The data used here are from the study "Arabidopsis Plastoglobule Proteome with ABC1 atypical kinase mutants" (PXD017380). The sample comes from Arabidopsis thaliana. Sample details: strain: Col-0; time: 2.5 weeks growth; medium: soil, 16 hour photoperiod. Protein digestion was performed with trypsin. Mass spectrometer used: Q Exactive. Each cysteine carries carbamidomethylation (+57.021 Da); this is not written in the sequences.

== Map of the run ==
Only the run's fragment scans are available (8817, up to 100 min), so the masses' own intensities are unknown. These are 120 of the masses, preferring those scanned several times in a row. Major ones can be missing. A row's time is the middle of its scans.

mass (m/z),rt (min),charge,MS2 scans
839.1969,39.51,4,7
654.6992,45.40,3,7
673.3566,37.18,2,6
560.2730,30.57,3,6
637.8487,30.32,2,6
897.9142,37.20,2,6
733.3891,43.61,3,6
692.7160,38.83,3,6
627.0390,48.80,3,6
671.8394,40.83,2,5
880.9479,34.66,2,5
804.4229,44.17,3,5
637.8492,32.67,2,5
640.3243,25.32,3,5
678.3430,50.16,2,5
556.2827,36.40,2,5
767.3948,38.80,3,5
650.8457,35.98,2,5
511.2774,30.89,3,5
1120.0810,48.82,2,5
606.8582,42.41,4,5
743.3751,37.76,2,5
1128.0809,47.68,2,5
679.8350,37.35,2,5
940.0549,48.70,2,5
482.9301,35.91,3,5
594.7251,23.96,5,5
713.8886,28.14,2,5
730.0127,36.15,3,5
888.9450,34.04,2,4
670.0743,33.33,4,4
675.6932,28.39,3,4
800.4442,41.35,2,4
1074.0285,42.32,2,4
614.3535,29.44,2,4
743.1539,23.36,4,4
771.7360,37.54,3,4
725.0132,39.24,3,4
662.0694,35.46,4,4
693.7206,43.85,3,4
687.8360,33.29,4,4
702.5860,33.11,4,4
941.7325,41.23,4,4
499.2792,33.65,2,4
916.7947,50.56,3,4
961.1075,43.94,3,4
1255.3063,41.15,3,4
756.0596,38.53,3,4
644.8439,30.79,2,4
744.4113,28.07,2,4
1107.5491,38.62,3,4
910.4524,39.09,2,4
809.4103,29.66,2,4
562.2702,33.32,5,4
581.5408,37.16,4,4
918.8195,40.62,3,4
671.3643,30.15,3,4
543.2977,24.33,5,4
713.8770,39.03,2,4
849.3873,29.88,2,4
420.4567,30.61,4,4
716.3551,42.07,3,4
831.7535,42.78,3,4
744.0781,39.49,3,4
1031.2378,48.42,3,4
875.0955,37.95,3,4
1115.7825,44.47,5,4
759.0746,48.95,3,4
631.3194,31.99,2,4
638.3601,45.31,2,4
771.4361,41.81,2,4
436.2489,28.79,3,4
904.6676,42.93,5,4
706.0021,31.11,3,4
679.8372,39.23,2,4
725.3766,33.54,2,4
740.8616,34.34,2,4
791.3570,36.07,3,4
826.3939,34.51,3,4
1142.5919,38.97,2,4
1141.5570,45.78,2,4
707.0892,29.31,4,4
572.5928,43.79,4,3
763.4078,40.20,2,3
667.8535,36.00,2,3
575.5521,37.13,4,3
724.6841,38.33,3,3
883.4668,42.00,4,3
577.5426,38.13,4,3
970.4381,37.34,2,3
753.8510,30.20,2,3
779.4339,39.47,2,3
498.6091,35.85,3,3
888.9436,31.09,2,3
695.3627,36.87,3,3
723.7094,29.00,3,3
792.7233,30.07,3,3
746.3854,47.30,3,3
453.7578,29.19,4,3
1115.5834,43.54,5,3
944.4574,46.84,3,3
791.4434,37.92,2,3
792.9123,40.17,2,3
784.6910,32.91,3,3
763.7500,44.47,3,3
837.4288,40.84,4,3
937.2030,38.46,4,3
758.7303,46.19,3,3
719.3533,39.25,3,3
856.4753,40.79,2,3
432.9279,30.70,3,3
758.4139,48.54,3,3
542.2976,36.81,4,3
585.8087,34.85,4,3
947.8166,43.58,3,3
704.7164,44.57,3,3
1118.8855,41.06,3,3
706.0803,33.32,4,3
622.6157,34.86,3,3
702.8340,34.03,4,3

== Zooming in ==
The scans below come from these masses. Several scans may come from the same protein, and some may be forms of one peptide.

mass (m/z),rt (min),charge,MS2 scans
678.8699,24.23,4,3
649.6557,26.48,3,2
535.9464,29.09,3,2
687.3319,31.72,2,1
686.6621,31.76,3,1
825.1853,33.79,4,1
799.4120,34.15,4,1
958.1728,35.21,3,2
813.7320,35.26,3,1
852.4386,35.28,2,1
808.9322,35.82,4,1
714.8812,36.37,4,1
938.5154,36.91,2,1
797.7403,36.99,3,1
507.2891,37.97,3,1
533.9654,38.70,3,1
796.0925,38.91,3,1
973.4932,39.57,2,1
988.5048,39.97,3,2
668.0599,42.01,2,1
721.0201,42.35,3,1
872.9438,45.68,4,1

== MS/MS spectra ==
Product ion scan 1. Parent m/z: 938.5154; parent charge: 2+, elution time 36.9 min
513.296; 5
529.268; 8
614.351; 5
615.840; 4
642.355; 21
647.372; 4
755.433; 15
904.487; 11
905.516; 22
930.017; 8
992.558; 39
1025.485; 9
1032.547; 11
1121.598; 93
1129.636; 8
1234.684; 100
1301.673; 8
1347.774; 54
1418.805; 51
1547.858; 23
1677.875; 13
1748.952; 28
Candidate peptides:
1. KAEEALIESGLNYAIVR [90%]
Fragment annotation: b5 = 529.268, a6 = 614.351, b6 = 642.355, b7 = 755.433, y8 = 905.516, p-NH3++ = 930.017, y9 = 992.558, y10 = 1121.598, y11 = 1234.684, y12 = 1347.774, y13 = 1418.805, y14 = 1547.858

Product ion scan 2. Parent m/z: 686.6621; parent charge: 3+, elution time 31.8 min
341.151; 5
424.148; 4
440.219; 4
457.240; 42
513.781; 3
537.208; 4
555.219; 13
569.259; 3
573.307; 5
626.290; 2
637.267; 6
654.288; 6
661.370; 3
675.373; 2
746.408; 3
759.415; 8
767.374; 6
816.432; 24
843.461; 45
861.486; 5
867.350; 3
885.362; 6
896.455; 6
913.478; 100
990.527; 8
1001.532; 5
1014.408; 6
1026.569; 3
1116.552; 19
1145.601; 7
Candidate peptides:
1. EAASVEDNSELPGGNNDVLK [60%]
Fragment annotation: b4-H2O = 341.151, b5-H2O = 440.219, y9++ = 457.240, y10++ = 513.781, int PGGNND = 555.219, b6-H2O = 569.259, y8 = 816.432, b9-H2O = 885.362, y9-NH3 = 896.455, y9 = 913.478, b10-H2O = 1014.408, y10 = 1026.569

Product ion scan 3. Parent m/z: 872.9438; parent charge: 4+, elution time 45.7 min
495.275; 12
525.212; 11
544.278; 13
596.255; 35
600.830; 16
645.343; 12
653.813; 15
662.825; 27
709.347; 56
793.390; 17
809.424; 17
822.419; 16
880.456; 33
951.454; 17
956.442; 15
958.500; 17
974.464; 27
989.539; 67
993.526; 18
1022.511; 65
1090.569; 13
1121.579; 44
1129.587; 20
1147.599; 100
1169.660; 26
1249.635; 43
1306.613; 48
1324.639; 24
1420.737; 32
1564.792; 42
Candidate peptides:
1. ETHNLTLALDDTLFGGQVSNLQVAELLACM(ox)AK [90%]
Fragment annotation: y4 = 525.212, y5 = 596.255, y6-CH4SO = 645.343, b12-H2O++ = 653.813, b12++ = 662.825, y6 = 709.347, b7 = 809.424, y7 = 822.419, b8 = 880.456, y8 = 951.454, y9-CH4SO = 958.500, b9 = 993.526, y9 = 1022.511, b10-H2O = 1090.569, y10 = 1121.579, y11 = 1249.635, b12-H2O = 1306.613, b12 = 1324.639

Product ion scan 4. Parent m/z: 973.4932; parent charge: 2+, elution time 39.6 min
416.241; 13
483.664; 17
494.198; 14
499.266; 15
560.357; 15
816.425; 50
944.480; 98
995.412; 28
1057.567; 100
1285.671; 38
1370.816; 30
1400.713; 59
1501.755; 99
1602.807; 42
Candidate peptides:
1. TELTTDDLLQAAQIEER [90%]
Fragment annotation: y7 = 816.425, y8 = 944.480, y9 = 1057.567, y11 = 1285.671, b13 = 1400.713, y13 = 1501.755, y14 = 1602.807

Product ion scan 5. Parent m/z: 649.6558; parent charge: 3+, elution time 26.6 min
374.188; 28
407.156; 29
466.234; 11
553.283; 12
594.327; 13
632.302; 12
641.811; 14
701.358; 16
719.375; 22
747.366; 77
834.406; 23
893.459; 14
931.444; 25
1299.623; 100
Candidate peptides:
1. YENLKPPSSPSPTAS(fo)STR [10%]
2. YENLKPPSSPSPTASS(fo)TR [10%]
3. YENLKPPSSPSPT(fo)ASSTR [5%]
4. YENLKPPSSPSPTASST(fo)R [5%]
Fragment annotation, assuming the first: y7++ = 374.188, b3 = 407.156, y9++ = 466.234, y6-H2O = 632.302, y13-NH3++ = 641.811, y7 = 747.366, y8 = 834.406, y9 = 931.444, y13 = 1299.623

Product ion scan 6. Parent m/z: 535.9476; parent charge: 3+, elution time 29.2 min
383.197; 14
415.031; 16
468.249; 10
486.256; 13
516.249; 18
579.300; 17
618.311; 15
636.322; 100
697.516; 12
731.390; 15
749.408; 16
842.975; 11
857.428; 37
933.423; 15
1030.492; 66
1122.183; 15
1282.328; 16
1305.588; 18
Candidate peptides:
1. LKDEIEEIGTETTK [90%]
Fragment annotation: b4-H2O = 468.249, b4 = 486.256, y5 = 579.300, y6-H2O = 618.311, y6 = 636.322, y7-H2O = 731.390, y7 = 749.408, b7 = 857.428

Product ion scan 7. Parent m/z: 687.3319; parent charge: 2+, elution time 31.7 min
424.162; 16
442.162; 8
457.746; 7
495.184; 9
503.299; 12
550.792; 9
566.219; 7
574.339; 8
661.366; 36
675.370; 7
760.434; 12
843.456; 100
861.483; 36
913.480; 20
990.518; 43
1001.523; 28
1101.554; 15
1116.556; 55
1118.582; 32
Candidate peptides:
1. EQDSAPSLEELR [90%]
Fragment annotation: b4-H2O = 442.162, y8++ = 457.746, y7 = 843.456, y9 = 1001.523, y10 = 1116.556

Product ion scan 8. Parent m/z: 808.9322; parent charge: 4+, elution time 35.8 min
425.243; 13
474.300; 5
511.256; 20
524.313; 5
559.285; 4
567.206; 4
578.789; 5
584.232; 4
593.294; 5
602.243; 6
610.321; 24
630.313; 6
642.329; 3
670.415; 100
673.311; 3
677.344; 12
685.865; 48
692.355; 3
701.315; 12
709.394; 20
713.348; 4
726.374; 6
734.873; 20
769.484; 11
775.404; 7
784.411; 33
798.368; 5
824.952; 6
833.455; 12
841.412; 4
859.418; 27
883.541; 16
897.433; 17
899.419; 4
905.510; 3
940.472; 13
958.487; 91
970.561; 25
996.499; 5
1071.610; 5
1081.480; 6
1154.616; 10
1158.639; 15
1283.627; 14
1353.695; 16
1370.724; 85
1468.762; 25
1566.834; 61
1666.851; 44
Candidate peptides:
1. SKEVDATQVPVEANVVPVPDSTSNVPVVEVK [99%]
Fragment annotation: int VPVE = 425.243, y4 = 474.300, int PVEAN = 511.256, int PVVEV = 524.313, int PDSTSN = 602.243, int PVEANV = 610.321, b6 = 630.313, b12++ = 642.329, y6 = 670.415, y13-NH3++ = 677.344, y13++ = 685.865, b7-H2O = 713.348, b14++ = 734.873, y7 = 769.484, b15-H2O++ = 775.404, b15++ = 784.411, y16-NH3++ = 824.952, y16++ = 833.455, b8-H2O = 841.412, b8 = 859.418, y8 = 883.541, b9-H2O = 940.472, b9 = 958.487, y9 = 970.561, y10 = 1071.610, b11 = 1154.616, y11 = 1158.639, y13-NH3 = 1353.695, y13 = 1370.724, y15 = 1566.834, b16 = 1666.851

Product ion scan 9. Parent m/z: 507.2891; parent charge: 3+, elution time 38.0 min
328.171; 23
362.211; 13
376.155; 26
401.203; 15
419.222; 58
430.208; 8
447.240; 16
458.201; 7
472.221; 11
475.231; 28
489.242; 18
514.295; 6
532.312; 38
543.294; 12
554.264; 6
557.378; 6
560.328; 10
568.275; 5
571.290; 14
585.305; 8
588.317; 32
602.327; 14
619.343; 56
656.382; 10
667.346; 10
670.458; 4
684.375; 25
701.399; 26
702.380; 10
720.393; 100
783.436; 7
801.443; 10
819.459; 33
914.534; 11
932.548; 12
Candidate peptides:
1. VNNFILVTSLGTNK [99%]
Fragment annotation: y4 = 419.222, a4 = 447.240, b4-NH3 = 458.201, b4 = 475.231, y5-H2O = 514.295, y5 = 532.312, b5-NH3 = 571.290, b5 = 588.317, y6 = 619.343, b6-NH3 = 684.375, b6 = 701.399, y7-H2O = 702.380, y7 = 720.393, b7-NH3 = 783.436, y8-H2O = 801.443, y8 = 819.459, y9-H2O = 914.534, y9 = 932.548

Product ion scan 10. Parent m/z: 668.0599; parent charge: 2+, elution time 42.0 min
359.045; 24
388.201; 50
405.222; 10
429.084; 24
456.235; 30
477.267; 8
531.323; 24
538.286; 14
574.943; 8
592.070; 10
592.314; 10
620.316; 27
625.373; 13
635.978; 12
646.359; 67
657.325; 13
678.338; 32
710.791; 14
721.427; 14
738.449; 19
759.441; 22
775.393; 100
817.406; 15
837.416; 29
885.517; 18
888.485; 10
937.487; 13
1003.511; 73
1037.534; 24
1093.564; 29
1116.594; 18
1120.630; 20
Candidate peptides: no reliable match
Several fragments fit a peptide of similar m/z: VNKPSVIFIDEIDALATR (3+), giving y5 = 531.323, b7 = 738.449, y7 = 759.441, b8 = 885.517, y9 = 1003.511, y10 = 1116.594

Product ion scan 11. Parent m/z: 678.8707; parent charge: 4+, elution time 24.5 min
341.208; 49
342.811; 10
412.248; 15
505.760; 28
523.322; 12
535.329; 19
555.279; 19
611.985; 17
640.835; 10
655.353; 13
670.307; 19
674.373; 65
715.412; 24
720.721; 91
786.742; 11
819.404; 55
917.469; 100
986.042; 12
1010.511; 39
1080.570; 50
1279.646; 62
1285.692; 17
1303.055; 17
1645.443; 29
Candidate peptides:
1. EVKPVPTKPVTQEPTAPKEDEAPPK [90%]
Fragment annotation: y4 = 412.248, y9++ = 505.760, int PVPTK = 523.322, b5-H2O = 535.329, int PVTQE = 555.279, y17+++ = 611.985, int PKEDEA = 670.307, p-H2O++++ = 674.373, y20+++ = 720.721, y15++ = 819.404, y17++ = 917.469, y9 = 1010.511, y20++ = 1080.570, y12 = 1279.646

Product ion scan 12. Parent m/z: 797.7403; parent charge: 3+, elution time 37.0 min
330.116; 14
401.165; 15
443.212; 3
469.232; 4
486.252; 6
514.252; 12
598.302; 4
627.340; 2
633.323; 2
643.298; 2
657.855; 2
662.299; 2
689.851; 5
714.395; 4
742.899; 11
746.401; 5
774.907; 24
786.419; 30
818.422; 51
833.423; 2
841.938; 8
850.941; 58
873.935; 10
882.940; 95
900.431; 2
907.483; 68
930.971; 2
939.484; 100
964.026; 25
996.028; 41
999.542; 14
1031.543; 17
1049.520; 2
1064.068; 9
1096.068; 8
Candidate peptides:
1. AEEALIESGLNYAIVRP(ox)GGMER [55%]
2. AEEALIESGLNYAIVRPGGM(ox)ER [30%]
Fragment annotation, assuming the first: b4 = 401.165, int EEAL = 443.212, b5 = 514.252, b6 = 627.340, y6 = 662.299, y12++ = 689.851, y13++ = 746.401, y14++ = 774.907, y15++ = 818.422, y16-H2O++ = 873.935, y16++ = 882.940, b9 = 900.431, y17-NH3++ = 930.971, y17++ = 939.484, y18++ = 996.028, y19++ = 1031.543, y20++ = 1096.068

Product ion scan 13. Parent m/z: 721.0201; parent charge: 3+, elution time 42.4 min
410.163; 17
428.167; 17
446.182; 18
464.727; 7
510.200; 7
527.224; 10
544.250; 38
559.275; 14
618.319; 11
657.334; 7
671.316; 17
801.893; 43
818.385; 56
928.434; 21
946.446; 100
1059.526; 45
Candidate peptides:
1. EGTSAIPGFNQIQFEGFYR [90%]
Fragment annotation: b5 = 446.182, y7-H2O++ = 464.727, int PGFNQ = 544.250, b6 = 559.275, int PGFNQI = 657.334, y5 = 671.316, y13++ = 801.893, y6 = 818.385, y7-H2O = 928.434, y7 = 946.446, y8 = 1059.526

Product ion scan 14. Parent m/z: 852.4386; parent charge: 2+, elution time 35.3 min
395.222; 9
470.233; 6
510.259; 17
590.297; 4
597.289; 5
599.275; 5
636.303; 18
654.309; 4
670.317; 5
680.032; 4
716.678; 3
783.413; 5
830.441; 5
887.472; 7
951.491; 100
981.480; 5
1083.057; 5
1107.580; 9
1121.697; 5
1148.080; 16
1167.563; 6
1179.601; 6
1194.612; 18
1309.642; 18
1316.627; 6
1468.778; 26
Candidate peptides:
1. (pyro)-QVALDSGVPAIAEHEGK [99%]
Fragment annotation: y4 = 470.233, b5 = 510.259, b6 = 597.289, y5 = 599.275, b7-H2O = 636.303, b7 = 654.309, y6 = 670.317, y9 = 951.491, y11 = 1107.580, y12 = 1194.612, y13 = 1309.642

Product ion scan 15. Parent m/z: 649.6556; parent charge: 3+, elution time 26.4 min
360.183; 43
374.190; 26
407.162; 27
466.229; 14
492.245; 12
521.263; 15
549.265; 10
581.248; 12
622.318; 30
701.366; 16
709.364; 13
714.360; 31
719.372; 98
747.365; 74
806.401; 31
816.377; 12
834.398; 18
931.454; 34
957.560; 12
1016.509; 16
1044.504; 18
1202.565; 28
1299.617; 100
Candidate peptides:
1. YENLKPPSSPS(fo)PTASSTR [40%]
2. YENLKPPSSPSPTAS(fo)STR [15%]
3. YENLKPPSSPSPTASS(fo)TR [15%]
4. YENLKPPSSPSPTASST(fo)R [10%]
Fragment annotation, assuming the first: y7++ = 360.183, b3 = 407.162, y9++ = 466.229, y5 = 521.263, y6 = 622.318, y7-H2O = 701.366, y14++ = 714.360, y7 = 719.372, y8-H2O = 816.377, y8 = 834.398, y9 = 931.454, b9 = 1016.509, y12 = 1202.565, y13 = 1299.617

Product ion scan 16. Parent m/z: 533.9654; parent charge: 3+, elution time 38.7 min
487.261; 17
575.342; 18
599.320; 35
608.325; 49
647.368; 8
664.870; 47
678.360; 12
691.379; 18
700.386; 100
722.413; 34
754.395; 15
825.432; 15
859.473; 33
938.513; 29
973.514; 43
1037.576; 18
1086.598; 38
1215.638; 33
Candidate peptides:
1. SLALELNHFLVSEK [99%]
Fragment annotation: y8++ = 487.261, y5 = 575.342, y10-H2O++ = 599.320, y10++ = 608.325, y11++ = 664.870, y12-H2O++ = 691.379, y12++ = 700.386, y6 = 722.413, y7 = 859.473, y8 = 973.514, y9 = 1086.598, y10 = 1215.638

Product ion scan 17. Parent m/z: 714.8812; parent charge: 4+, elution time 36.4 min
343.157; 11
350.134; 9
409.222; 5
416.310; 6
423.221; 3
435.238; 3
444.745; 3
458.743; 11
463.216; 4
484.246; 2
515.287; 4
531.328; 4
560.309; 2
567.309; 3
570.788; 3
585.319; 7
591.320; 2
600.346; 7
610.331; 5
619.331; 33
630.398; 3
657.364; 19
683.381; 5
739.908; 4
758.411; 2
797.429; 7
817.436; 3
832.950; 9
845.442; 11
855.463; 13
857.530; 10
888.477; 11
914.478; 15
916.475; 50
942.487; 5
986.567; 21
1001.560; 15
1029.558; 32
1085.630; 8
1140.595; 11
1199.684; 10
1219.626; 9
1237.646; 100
Candidate peptides:
1. MRPLSPYAIYADLKPPTSPTPASTGPK [99%]
Fragment annotation: int YAD = 350.134, b7++ = 423.221, b8++ = 458.743, b9++ = 515.287, y6 = 560.309, b5-H2O = 567.309, y12++ = 570.788, b5 = 585.319, y13-H2O++ = 610.331, y13++ = 619.331, y7 = 657.364, y14++ = 683.381, y15++ = 739.908, y8 = 758.411, y16++ = 797.429, y17++ = 832.950, b7 = 845.442, y9 = 855.463, a8 = 888.477, y18++ = 914.478, b8 = 916.475, y10 = 942.487, a9 = 1001.560, b9 = 1029.558, y12 = 1140.595, y13-H2O = 1219.626, y13 = 1237.646

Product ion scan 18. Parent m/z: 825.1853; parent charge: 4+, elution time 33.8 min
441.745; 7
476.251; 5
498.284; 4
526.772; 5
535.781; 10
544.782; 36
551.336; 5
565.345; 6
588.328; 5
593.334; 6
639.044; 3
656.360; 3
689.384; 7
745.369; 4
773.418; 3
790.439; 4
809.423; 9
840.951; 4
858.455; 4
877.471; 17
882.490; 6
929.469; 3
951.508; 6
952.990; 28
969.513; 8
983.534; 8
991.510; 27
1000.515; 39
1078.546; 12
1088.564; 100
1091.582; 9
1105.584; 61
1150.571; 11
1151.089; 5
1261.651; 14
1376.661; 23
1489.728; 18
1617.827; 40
Candidate peptides:
1. PRPLSPYASYEDLKPPTSPIPNSTTSVSPAK [90%]
Fragment annotation: b8++ = 441.745, b9-H2O++ = 476.251, y11-H2O++ = 535.781, y11++ = 544.782, b5 = 551.336, y6 = 588.328, int PPTSPI = 593.334, y7 = 689.384, b13++ = 745.369, y8-NH3 = 773.418, y8 = 790.439, b14++ = 809.423, y17++ = 840.951, y9 = 877.471, b8 = 882.490, b9-H2O = 951.508, b9 = 969.513, y10 = 991.510, b18++ = 1000.515, y11 = 1088.564, b20++ = 1105.584, b12 = 1376.661, b13 = 1489.728, b14 = 1617.827

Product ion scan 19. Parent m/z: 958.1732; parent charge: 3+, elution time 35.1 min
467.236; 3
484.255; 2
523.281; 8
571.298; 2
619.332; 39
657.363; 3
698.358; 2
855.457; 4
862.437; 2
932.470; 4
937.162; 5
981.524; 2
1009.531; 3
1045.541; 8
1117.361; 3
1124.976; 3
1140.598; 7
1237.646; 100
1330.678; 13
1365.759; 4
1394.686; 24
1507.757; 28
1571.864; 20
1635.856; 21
Relative to scan 17, this peptide measures about 16.00 Da heavier. Recurring here: that scan's y7, y9, y12, y13 and y13++. Moved by the same mass, divided by the ion's charge: that scan's b8 to 932.470, b9 to 1045.541, b9++ to 523.281.
Candidate peptides:
1. M(ox)RPLSPYAIYADLKPPTSPTPASTGPK [90%]
Fragment annotation: b9++ = 523.281, y13++ = 619.332, y7 = 657.363, b6 = 698.358, y9 = 855.457, b8 = 932.470, b18++ = 1009.531, b9 = 1045.541, y12 = 1140.598, y13 = 1237.646, b12-CH4SO = 1330.678, y14 = 1365.759, b12 = 1394.686, b13 = 1507.757, b14-CH4SO = 1571.864, b14 = 1635.856

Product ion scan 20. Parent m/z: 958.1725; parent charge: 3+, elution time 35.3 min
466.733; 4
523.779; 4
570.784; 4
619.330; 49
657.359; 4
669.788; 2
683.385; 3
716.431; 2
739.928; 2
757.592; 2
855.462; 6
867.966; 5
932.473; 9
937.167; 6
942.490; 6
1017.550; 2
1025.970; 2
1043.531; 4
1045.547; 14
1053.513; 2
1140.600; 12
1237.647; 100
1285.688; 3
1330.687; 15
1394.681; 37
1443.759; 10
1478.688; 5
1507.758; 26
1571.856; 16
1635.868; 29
The same precursor as scan 19 and at about the same time. Recurring here: scan 19's b12, b13, b14, y7, y9, y12, y13 and y13++.
Candidate peptides:
1. M(ox)RPLSPYAIYADLKPPTSPTPASTGPK [90%]
Fragment annotation: b8++ = 466.733, y13++ = 619.330, y7 = 657.359, y14++ = 683.385, y15++ = 739.928, y9 = 855.462, b8 = 932.473, y10 = 942.490, y11 = 1043.531, b9 = 1045.547, y12 = 1140.600, y13 = 1237.647, b12-CH4SO = 1330.687, b12 = 1394.681, b13 = 1507.758, b14-CH4SO = 1571.856, b14 = 1635.868

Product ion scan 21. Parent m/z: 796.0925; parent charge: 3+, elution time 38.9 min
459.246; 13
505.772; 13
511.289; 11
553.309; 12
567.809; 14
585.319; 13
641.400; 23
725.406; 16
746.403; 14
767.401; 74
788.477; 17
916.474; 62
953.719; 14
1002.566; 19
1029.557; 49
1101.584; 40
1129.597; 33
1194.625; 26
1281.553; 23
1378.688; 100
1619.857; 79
Compared with scan 17, the neutral mass is about 470.24 Da lighter. The peaks in common include scan 17's b5, b8 and b9. Moved by the same mass: that scan's y13 to 767.401 (y8 here).
Candidate peptides:
1. MRPLSPYAIYADLKPPTSPTPA [90%]
Fragment annotation: b5 = 585.319, y8 = 767.401, b8 = 916.474, b9 = 1029.557, b12 = 1378.688, b14 = 1619.857

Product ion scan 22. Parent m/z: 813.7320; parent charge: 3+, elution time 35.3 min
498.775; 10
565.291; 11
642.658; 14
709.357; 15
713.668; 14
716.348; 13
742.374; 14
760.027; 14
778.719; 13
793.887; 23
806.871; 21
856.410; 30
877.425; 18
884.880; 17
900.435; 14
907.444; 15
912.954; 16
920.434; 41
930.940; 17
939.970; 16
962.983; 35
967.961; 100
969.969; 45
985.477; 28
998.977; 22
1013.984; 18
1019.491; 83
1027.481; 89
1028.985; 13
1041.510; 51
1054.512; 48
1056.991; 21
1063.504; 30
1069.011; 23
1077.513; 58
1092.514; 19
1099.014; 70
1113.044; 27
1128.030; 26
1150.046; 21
Candidate peptides: unassigned

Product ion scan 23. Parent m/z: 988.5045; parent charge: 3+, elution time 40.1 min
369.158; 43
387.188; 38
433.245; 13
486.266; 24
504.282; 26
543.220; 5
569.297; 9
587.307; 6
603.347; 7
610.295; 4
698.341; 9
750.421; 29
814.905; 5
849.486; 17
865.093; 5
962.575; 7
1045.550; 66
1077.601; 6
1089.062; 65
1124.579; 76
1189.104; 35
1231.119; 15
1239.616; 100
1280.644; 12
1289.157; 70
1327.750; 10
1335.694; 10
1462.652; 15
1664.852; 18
Candidate peptides:
1. (ac)-ASSVVTEASPTNLNSKEEDLVFVAGATGK [85%]
Fragment annotation: b4 = 387.188, y5 = 433.245, y6-H2O = 486.266, y6 = 504.282, b6-H2O = 569.297, b6 = 587.307, y7 = 603.347, b7-H2O = 698.341, y8 = 750.421, b16++ = 814.905, y9 = 849.486, y10 = 962.575, y20++ = 1045.550, y11 = 1077.601, y21++ = 1089.062, y22++ = 1124.579, y23++ = 1189.104, y24-NH3++ = 1231.119, y24++ = 1239.616, y25-NH3++ = 1280.644, y25++ = 1289.157, y13 = 1335.694, y16 = 1664.852

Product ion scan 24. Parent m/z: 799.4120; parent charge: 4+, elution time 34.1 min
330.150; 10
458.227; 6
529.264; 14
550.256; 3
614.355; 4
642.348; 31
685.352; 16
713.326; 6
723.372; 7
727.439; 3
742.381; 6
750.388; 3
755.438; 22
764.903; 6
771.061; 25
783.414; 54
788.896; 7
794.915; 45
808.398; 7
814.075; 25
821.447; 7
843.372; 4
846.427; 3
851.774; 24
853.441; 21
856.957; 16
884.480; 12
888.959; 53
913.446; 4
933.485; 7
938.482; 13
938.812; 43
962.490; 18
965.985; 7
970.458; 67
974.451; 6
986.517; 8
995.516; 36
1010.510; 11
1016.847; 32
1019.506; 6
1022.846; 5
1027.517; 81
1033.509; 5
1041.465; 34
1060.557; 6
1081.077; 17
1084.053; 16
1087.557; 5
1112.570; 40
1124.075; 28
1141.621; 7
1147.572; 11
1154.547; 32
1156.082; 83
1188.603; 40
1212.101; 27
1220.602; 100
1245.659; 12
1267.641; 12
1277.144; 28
Compared with scan 1, the neutral mass is about 1318.60 Da heavier. The peaks in common include scan 1's b5, b6 and b7.
Candidate peptides:
1. KAEEALIESGLNYAIVRPGGM(ox)ERPTDAYK [99%]
Fragment annotation: b4 = 458.227, b5 = 529.264, a6 = 614.355, b6 = 642.348, y18+++ = 685.352, a7 = 727.439, b7 = 755.438, y21+++ = 771.061, p-CH4SO++++ = 783.414, p-H2O++++ = 794.915, y22+++ = 814.075, y15-CH4SO++ = 821.447, y23+++ = 851.774, y15++ = 853.441, y16-CH4SO++ = 856.957, b8 = 884.480, y16++ = 888.959, b26+++ = 938.812, b27+++ = 962.490, y18-CH4SO++ = 995.516, b10-H2O = 1010.510, b28+++ = 1016.847, y28+++ = 1022.846, y18++ = 1027.517, y19++ = 1084.053, y20++ = 1112.570, b11 = 1141.621, y21-NH3++ = 1147.572, y21++ = 1156.082, y22-CH4SO++ = 1188.603, y22-NH3++ = 1212.101, y22++ = 1220.602, y23++ = 1277.144

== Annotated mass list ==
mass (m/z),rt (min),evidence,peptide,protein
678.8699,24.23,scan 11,EVKPVPTKPVTQEPTAPKEDEAPPK,TIC62
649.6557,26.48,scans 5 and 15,YENLKPPSSPS(fo)PTASSTR (site uncertain),TIC62
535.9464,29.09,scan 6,LKDEIEEIGTETTK,CRWN3
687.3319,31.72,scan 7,EQDSAPSLEELR,KEA2
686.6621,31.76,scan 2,EAASVEDNSELPGGNNDVLK (uncertain),"TIC62, if the peptide is right"
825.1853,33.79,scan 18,PRPLSPYASYEDLKPPTSPIPNSTTSVSPAK,TIC62
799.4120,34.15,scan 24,KAEEALIESGLNYAIVRPGGM(ox)ERPTDAYK,TIC62
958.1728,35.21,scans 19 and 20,M(ox)RPLSPYAIYADLKPPTSPTPASTGPK,TIC62
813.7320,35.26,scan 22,no label,-
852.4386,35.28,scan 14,(pyro)-QVALDSGVPAIAEHEGK,rpoB
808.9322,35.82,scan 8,SKEVDATQVPVEANVVPVPDSTSNVPVVEVK,TIC62
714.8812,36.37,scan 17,MRPLSPYAIYADLKPPTSPTPASTGPK,TIC62
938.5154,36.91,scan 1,KAEEALIESGLNYAIVR,TIC62
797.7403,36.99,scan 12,AEEALIESGLNYAIVRP(ox)GGMER (site uncertain),TIC62
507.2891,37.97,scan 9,VNNFILVTSLGTNK,TIC62
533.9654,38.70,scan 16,SLALELNHFLVSEK,rpoB
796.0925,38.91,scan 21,MRPLSPYAIYADLKPPTSPTPA,TIC62
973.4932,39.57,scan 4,TELTTDDLLQAAQIEER,FTSHI2
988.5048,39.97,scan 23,(ac)-ASSVVTEASPTNLNSKEEDLVFVAGATGK,TIC62
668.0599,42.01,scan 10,no label,-
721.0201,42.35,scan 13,EGTSAIPGFNQIQFEGFYR,rpoB
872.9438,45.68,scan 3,ETHNLTLALDDTLFGGQVSNLQVAELLACM(ox)AK,TIC62

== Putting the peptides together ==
- Scans 1, 3, 8, 9, 11, 12, 15, 17, 18, 19, 20, 21, 23 and 24: 12 peptides of Protein TIC 62, chloroplastic (TIC62, Q8H0U5). These scans cover residues 64-92, 203-216, 236-296, 344-368, 374-435, 451-468 and 530-556 of its 641 residues. Scans 2 and 5 may belong here too.
- Scans 13, 14 and 16: 3 peptides of DNA-directed RNA polymerase subunit beta (rpoB, P50546). These scans cover residues 7-25, 572-588 and 1050-1063 of its 1072 residues.